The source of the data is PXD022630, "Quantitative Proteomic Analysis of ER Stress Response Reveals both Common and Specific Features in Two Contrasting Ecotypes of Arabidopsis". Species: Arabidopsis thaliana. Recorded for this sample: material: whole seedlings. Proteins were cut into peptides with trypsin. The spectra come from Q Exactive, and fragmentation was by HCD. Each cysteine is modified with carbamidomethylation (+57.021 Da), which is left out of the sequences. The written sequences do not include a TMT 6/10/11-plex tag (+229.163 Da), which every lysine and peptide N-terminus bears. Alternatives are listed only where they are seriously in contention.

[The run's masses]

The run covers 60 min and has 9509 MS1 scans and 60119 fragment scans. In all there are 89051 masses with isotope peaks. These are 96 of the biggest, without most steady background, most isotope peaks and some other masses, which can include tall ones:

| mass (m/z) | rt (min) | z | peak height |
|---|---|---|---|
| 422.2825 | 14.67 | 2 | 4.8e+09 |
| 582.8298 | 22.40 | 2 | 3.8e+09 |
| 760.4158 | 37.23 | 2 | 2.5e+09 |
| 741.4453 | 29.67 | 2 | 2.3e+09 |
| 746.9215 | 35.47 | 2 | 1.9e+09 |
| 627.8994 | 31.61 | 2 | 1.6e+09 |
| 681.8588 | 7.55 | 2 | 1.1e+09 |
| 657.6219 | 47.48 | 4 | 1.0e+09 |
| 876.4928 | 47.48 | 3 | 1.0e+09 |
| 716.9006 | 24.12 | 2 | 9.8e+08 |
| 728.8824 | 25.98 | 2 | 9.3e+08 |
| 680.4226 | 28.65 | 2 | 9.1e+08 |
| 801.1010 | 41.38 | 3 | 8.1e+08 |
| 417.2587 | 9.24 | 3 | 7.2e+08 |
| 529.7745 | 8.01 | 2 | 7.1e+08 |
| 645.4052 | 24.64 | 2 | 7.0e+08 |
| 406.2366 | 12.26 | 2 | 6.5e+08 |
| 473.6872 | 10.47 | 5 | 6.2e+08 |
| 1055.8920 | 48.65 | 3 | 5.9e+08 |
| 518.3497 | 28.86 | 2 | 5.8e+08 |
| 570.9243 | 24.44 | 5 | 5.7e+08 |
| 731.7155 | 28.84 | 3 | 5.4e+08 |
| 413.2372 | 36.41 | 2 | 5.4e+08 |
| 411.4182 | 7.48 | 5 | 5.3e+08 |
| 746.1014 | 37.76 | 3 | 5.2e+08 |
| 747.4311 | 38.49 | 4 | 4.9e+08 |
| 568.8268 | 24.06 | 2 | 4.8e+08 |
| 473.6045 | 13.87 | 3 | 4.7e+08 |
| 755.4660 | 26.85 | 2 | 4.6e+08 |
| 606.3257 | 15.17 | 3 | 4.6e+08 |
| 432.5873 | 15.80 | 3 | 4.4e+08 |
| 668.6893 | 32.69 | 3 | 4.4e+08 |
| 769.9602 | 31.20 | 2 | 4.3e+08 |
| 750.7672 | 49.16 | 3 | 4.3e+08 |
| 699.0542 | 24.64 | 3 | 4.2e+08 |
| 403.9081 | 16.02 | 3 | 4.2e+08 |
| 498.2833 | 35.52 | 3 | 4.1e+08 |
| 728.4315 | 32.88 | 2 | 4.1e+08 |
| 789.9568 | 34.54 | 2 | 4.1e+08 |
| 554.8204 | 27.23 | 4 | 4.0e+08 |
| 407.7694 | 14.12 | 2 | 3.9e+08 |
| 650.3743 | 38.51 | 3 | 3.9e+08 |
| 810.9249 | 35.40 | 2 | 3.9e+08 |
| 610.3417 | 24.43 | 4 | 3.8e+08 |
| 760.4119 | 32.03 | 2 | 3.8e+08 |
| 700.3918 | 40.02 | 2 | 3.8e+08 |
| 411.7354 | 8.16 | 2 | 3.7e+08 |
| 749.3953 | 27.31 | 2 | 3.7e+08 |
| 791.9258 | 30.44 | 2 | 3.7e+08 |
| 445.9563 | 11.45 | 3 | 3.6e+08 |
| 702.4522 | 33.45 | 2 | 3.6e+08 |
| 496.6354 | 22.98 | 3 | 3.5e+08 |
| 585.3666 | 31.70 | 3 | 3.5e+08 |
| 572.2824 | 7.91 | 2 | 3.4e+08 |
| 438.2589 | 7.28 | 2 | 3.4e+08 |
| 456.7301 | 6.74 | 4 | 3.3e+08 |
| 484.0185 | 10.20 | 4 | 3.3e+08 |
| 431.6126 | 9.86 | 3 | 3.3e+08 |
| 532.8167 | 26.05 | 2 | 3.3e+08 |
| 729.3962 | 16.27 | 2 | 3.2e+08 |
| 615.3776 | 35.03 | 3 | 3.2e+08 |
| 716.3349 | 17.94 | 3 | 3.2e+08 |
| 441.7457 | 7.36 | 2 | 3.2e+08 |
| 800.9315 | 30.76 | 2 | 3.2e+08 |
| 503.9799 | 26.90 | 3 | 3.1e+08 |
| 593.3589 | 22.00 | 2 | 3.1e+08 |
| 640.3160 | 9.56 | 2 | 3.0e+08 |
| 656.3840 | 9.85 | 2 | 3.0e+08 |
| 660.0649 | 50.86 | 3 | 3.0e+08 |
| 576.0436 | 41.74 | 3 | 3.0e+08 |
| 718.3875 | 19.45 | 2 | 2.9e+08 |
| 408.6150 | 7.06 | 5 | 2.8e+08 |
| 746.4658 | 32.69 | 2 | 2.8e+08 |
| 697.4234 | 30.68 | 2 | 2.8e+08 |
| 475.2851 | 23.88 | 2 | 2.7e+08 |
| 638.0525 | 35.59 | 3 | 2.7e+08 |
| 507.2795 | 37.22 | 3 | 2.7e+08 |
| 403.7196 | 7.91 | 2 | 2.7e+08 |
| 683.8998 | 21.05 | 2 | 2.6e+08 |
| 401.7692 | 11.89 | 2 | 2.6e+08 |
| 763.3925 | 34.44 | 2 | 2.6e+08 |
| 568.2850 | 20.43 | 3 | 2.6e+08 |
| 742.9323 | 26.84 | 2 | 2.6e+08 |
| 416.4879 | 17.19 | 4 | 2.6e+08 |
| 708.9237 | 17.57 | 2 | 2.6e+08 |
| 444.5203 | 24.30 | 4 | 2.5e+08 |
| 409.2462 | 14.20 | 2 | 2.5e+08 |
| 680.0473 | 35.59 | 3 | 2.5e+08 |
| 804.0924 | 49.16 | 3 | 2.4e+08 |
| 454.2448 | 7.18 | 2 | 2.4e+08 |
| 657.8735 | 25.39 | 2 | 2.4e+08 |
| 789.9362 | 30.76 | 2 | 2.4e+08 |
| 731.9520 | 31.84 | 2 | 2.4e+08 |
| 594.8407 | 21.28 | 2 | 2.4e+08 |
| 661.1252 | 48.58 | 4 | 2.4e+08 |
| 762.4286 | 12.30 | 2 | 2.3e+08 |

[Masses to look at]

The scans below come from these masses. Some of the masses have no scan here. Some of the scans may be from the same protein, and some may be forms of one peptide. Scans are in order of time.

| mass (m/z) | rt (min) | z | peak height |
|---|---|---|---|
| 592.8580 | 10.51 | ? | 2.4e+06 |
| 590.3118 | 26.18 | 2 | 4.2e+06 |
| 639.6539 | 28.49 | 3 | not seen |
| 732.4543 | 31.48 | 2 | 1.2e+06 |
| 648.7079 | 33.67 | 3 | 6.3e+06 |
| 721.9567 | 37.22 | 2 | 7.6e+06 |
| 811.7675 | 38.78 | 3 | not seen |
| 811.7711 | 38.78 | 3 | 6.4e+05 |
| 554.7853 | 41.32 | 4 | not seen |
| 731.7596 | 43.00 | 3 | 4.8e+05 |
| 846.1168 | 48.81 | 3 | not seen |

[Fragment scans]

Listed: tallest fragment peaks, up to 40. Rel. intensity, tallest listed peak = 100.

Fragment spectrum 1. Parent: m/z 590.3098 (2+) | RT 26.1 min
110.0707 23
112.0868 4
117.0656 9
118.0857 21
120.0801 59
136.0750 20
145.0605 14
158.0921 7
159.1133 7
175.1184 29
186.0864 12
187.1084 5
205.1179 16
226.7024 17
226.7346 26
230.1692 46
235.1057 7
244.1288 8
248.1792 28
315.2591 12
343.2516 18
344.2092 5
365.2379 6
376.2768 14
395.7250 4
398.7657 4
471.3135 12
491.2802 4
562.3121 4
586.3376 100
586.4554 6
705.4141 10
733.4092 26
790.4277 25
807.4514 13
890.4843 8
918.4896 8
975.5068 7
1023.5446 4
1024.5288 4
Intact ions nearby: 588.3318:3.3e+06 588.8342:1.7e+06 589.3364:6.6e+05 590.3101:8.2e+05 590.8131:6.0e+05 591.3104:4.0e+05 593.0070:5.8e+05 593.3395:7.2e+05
Peptide call: IQDFGQGSV
Certainty: 99%
Ions assigned: internal GS-CO (117.07) | y1 (118.09) | imm. F (120.08) | internal GS (145.06) | internal GQ-CO (158.09) | internal GQ (186.09) | y2-H2O (187.11) | y2 (205.12) | cleaved tag (230.17) | y3-H2O (244.13) | a1 (315.26) | b1 (343.25) | b2 (471.31) | b3 (586.34) | a4 (705.41) | b4 (733.41) | b5 (790.43) | a6 (890.48) | b6 (918.49) | b7 (975.51)

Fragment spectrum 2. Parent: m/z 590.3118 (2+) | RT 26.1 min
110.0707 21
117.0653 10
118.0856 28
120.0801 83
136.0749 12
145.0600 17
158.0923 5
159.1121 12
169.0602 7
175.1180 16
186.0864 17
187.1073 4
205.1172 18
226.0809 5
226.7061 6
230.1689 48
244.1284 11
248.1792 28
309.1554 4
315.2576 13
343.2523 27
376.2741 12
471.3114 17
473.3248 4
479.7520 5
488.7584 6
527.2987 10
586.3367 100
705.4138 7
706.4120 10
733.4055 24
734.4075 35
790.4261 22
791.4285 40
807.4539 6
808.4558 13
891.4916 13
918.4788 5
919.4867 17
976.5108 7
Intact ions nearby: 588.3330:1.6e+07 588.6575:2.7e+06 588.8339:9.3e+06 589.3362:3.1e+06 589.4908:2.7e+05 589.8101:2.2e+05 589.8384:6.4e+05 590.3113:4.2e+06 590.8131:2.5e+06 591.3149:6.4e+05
Same precursor as scan 1 and at about the same time. Recurring here: that scan's b1, b2, b3, b4, b5, b6, y1 and y2.
Peptide call: IQDFGQGSV
Certainty: 99%
Ions assigned: internal GS-CO (117.07) | y1 (118.09) | imm. F (120.08) | internal GS (145.06) | internal GQ-CO (158.09) | internal GQ (186.09) | y2-H2O (187.11) | y2 (205.12) | cleaved tag (230.17) | y3-H2O (244.13) | a1 (315.26) | b1 (343.25) | b2 (471.31) | b3 (586.34) | a4 (705.41) | b4 (733.41) | b5 (790.43) | b6 (918.48)

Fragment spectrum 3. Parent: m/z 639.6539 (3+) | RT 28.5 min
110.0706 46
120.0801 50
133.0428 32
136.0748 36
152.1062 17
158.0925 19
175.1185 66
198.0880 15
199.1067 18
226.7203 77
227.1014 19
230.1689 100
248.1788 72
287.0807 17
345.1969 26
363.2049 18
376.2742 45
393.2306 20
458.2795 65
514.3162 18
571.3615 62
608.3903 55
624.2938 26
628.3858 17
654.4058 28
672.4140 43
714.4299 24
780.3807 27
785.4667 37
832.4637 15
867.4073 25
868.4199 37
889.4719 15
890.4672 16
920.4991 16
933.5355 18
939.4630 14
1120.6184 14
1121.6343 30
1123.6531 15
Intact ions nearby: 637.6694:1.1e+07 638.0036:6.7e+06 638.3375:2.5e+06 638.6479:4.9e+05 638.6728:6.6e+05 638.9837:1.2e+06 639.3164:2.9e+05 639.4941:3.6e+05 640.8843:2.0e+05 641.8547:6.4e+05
Peptide call: DLITCGSASGVCAAFR selected as M+3
Certainty: 99%
Ions assigned: imm. F (120.08) | imm. C(cam) (133.04) | y1-NH3 (158.09) | y1 (175.12) | cleaved tag (230.17) | b1 (345.20) | y3 (393.23) | b2 (458.28) | b3 (571.36) | y5 (624.29) | b4-H2O (654.41) | b4 (672.41) | y7 (780.38) | y8 (867.41) | y8 isotope (868.42) | b6 (889.47) | b6 isotope (890.47)

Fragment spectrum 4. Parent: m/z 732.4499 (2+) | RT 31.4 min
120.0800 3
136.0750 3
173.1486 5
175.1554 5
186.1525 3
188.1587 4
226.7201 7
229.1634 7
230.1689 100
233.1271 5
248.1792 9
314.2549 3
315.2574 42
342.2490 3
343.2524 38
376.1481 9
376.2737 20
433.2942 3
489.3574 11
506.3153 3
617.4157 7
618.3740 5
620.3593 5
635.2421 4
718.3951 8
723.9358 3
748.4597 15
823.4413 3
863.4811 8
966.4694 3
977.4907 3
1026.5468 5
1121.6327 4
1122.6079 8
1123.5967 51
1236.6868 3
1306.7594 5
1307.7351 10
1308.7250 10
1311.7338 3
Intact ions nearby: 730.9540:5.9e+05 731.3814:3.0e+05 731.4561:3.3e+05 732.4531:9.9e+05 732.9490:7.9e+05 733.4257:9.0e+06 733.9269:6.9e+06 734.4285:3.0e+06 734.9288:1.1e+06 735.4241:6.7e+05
Peptide call: LYNLINQK
Certainty: 99%
Ions assigned: imm. Y (136.08) | cleaved tag (230.17) | a1 (315.26) | b1 (343.25) | y1 (376.27) | b2 (506.32) | y3 (618.37) | b3 (620.36) | precursor-NH3 2+ (723.94)
Probably co-isolated: IPYDMQLK (2+, m/z 733.43): y2 (489.36) | y3 (617.42) | b4 (718.40) | y4 (748.46) | y5 (863.48) | b6 (977.49) | y6 (1026.55) | y7 (1123.60)

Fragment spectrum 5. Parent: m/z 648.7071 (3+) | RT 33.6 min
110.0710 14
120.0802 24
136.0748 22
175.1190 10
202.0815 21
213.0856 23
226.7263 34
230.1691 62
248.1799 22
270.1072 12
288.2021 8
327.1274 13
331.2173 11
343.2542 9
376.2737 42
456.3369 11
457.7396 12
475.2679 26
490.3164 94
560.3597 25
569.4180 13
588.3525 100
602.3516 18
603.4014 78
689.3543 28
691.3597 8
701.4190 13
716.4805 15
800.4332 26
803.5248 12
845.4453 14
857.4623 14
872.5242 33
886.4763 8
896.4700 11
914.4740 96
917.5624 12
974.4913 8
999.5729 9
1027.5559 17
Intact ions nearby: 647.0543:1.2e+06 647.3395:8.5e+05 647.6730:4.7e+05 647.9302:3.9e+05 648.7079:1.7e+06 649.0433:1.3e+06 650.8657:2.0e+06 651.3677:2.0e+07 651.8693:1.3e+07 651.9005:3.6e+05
Peptide call: TSGLPDGGINSLINK
Certainty: 99%
Ions assigned: internal NS (202.08) | internal PD (213.09) | cleaved tag (230.17) | internal PDG (270.11) | internal PDGG (327.13) | b1 (331.22) | y1 (376.27) | b3 (475.27) | y2 (490.32) | a4 (560.36) | b4 (588.35) | y3 (603.40) | y4 (716.48) | b6 (800.43) | y5 (803.52) | b7 (857.46) | a8 (886.48) | b8-H2O (896.47) | b8 (914.47) | y6 (917.56) | a9 (999.57) | b9 (1027.56)

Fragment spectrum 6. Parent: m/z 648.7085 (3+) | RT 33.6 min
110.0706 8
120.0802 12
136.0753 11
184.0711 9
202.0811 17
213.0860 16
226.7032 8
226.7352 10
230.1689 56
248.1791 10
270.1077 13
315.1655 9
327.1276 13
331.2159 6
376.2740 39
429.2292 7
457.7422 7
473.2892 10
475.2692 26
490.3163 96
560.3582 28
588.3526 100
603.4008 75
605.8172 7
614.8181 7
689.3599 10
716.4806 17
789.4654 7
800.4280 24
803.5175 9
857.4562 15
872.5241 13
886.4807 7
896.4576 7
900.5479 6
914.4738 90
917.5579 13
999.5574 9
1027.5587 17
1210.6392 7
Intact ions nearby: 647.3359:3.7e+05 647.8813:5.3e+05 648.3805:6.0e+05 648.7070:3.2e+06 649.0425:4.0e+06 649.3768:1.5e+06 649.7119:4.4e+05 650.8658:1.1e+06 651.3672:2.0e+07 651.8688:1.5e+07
The same precursor as scan 5 and at about the same time. The peaks in common include that scan's b8, b9, y1, y2, y3, y4, y5 and y6.
Peptide call: TSGLPDGGINSLINK
Certainty: 99%
Ions assigned: internal NS-H2O (184.07) | internal NS (202.08) | internal PD (213.09) | cleaved tag (230.17) | internal PDG (270.11) | internal INS (315.17) | internal PDGG (327.13) | b1 (331.22) | y1 (376.27) | y2-NH3 (473.29) | b3 (475.27) | y2 (490.32) | a4 (560.36) | b4 (588.35) | y3 (603.40) | y4 (716.48) | b6 (800.43) | y5 (803.52) | b7 (857.46) | a8 (886.48) | b8-H2O (896.46) | b8 (914.47) | y6 (917.56) | a9 (999.56) | b9 (1027.56)

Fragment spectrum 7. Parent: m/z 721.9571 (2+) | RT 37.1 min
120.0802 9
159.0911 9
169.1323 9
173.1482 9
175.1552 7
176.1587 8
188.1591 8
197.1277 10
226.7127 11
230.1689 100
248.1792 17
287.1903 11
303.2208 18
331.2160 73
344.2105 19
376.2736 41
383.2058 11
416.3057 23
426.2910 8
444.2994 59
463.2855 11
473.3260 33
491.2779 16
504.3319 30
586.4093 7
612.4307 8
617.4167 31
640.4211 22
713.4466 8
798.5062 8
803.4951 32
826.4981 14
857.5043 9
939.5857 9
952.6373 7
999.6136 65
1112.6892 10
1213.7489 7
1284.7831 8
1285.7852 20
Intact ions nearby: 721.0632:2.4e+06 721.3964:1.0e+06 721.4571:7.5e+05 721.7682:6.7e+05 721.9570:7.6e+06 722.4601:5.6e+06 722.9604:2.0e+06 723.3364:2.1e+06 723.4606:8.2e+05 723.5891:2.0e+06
Peptide call: TLPVWLQK
Certainty: 99%
Ions assigned: imm. W (159.09) | internal PV-CO (169.13) | internal PV (197.13) | cleaved tag (230.17) | a1 (303.22) | b1 (331.22) | y1 (376.27) | internal PVW (383.21) | a2 (416.31) | b2-H2O (426.29) | b2 (444.30) | y2 (504.33) | a4 (612.43) | y3 (617.42) | b4 (640.42) | precursor-NH3 2+ (713.45) | a5 (798.51) | y4 (803.50) | b5 (826.50) | b6 (939.59) | y6 (999.61) | y7 (1112.69)

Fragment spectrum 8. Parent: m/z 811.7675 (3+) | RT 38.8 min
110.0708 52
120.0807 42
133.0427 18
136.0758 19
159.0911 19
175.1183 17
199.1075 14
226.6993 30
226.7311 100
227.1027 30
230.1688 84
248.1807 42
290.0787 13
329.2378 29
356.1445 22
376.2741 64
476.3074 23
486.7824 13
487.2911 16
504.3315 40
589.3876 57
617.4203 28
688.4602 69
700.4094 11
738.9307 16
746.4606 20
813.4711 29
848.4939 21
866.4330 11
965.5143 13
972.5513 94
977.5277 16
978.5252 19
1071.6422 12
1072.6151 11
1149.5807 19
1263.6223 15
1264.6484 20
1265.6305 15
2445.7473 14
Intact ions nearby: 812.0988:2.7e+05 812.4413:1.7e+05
Peptide call: VFIVCEGDNVVPEEIQK
Certainty: 99%
Ions assigned: imm. F (120.08) | imm. C(cam) (133.04) | internal PE-CO (199.11) | internal PE (227.10) | cleaved tag (230.17) | internal CE (290.08) | b1 (329.24) | internal PEE (356.14) | y1 (376.27) | b2 (476.31) | y6 2+ (486.78) | y6 2+ isotope (487.29) | y2 (504.33) | b3 (589.39) | y3 (617.42) | b4 (688.46) | y4 (746.46) | b5 (848.49) | y6 (972.55) | b6 (977.53) | b6 isotope (978.53) | y7 (1071.64) | b8 (1149.58) | b9 (1263.62)

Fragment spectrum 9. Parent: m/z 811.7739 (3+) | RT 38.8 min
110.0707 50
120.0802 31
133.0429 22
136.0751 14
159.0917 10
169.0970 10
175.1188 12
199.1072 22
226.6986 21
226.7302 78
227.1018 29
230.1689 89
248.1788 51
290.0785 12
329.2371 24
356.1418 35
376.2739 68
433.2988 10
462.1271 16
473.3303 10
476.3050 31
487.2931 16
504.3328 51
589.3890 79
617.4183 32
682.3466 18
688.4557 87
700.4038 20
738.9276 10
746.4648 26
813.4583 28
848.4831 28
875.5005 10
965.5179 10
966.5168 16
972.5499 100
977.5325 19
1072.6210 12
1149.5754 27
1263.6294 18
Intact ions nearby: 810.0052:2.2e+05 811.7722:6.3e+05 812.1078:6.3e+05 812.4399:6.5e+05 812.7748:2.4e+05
The same precursor as scan 8 and at about the same time. The peaks in common include that scan's b6, b8, b9, y1, y2, y3, y4 and y6.
Peptide call: VFIVCEGDNVVPEEIQK
Certainty: 99%
Ions assigned: imm. F (120.08) | imm. C(cam) (133.04) | internal PE-CO (199.11) | internal PE (227.10) | cleaved tag (230.17) | internal CE (290.08) | b1 (329.24) | internal PEE (356.14) | y1 (376.27) | internal CEGD (462.13) | b2 (476.31) | y2 (504.33) | b3 (589.39) | y3 (617.42) | b4 (688.46) | y4 (746.46) | b5 (848.48) | y5 (875.50) | y6 (972.55) | b6 (977.53) | b8 (1149.58) | b9 (1263.63)

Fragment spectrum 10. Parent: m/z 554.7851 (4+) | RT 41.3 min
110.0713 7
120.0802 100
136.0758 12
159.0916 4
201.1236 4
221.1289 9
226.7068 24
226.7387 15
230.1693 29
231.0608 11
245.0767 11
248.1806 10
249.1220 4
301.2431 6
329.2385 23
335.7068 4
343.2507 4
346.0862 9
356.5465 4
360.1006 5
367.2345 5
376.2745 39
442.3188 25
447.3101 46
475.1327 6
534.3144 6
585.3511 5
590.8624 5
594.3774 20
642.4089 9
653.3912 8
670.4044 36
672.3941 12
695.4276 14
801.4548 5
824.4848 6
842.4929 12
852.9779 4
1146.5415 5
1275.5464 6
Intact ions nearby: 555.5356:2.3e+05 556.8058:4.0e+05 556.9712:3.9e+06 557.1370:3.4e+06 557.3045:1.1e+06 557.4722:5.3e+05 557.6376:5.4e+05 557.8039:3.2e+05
Peptide call: VLNNMDDDEVFTFAK
Certainty: 99%
Ions assigned: imm. F (120.08) | internal FT-CO (221.13) | cleaved tag (230.17) | internal DD (231.06) | internal DE (245.08) | internal FT (249.12) | a1 (301.24) | b1 (329.24) | internal DDD (346.09) | internal DDE (360.10) | y1 (376.27) | b2 (442.32) | y2 (447.31) | internal DDDE (475.13) | y3 (594.38) | a4 (642.41) | b4-NH3 (653.39) | b4 (670.40) | y4 (695.43) | b5 (801.45) | y5-H2O (824.48) | y5 (842.49) | b8 (1146.54) | b9 (1275.55)

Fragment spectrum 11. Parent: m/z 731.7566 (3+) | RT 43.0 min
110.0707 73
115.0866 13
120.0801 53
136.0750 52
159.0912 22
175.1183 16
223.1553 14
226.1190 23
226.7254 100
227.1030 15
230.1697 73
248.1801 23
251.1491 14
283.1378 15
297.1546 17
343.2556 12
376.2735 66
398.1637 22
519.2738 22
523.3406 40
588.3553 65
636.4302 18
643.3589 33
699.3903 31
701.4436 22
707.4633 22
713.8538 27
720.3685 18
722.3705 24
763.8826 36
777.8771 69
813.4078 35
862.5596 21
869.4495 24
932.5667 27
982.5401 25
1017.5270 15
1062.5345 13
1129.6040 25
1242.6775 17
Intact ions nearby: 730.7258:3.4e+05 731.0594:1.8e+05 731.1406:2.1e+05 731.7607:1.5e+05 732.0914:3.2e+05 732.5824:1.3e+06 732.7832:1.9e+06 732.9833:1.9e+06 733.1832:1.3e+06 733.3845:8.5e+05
Peptide call: LDGQPELFIHIIPDK
Certainty: 99%
Ions assigned: imm. H (110.07) | imm. F (120.08) | cleaved tag (230.17) | internal GQP (283.14) | b1 (343.26) | y1 (376.27) | internal DGQP (398.16) | y3 (588.36) | b4 (643.36) | y4 (701.44) | b6 (869.45) | b7 (982.54) | b8 (1129.60) | b9 (1242.68)

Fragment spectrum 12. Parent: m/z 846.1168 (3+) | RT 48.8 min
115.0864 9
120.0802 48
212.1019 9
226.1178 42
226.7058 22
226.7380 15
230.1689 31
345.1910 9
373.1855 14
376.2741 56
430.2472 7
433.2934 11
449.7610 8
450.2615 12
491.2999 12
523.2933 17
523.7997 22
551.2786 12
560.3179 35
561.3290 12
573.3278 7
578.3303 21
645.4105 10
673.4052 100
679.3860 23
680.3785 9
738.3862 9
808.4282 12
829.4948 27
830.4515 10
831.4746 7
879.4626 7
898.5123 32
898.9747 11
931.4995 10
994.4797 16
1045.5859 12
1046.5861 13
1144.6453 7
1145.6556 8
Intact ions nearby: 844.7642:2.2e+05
Peptide call: TTQIPQFVIDAVDAETSDK
Certainty: 99%
Ions assigned: imm. F (120.08) | internal PQ (226.12) | cleaved tag (230.17) | internal PQF (373.19) | y1 (376.27) | y2 (491.30) | b3 (560.32) | b3 isotope (561.33) | y3 (578.33) | a4 (645.41) | b4 (673.41) | y4 (679.39) | y4 isotope (680.38) | y5 (808.43) | y6 (879.46) | b6 (898.51) | y7 (994.48) | b7 (1045.59) | b7 isotope (1046.59) | b8 (1144.65) | b8 isotope (1145.66)

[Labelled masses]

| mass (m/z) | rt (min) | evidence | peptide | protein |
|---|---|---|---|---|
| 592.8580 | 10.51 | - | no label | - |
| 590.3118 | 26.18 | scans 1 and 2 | IQDFGQGSV | PDX12 |
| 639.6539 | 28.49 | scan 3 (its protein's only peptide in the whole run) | DLITCGSASGVCAAFR selected as M+3 | CLC-A (rests on one peptide) |
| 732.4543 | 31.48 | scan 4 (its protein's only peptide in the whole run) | LYNLINQK | CLC-A (rests on one peptide) |
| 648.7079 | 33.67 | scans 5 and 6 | TSGLPDGGINSLINK | At3g62310 |
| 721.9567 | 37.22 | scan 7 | TLPVWLQK | At3g62310 |
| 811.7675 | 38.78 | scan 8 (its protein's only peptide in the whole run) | VFIVCEGDNVVPEEIQK | MES10 (rests on one peptide) |
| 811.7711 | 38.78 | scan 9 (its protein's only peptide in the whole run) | VFIVCEGDNVVPEEIQK | MES10 (rests on one peptide) |
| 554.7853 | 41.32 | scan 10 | VLNNMDDDEVFTFAK | PDX12 |
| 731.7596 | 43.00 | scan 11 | LDGQPELFIHIIPDK | HSP90-2 (or a close relative) |
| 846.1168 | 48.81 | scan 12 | TTQIPQFVIDAVDAETSDK | At3g62310 |

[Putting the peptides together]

- Scans 1, 2 and 10: 2 peptides of Pyridoxal 5'-phosphate synthase-like subunit PDX1.2 (PDX12, Q9ZNR6). These scans cover residues 194-208 and 306-314 of its 314 residues.
- Scans 3 and 4: 2 peptides of Chloride channel protein CLC-a (CLC-A, P92941). These scans cover residues 243-258 and 358-365 of its 775 residues.
- Scans 5, 6, 7 and 12: 3 peptides of Probable pre-mRNA-splicing factor ATP-dependent RNA helicase DEAH2 (At3g62310, Q9LZQ9). These scans cover residues 27-41, 60-67 and 91-109 of its 726 residues.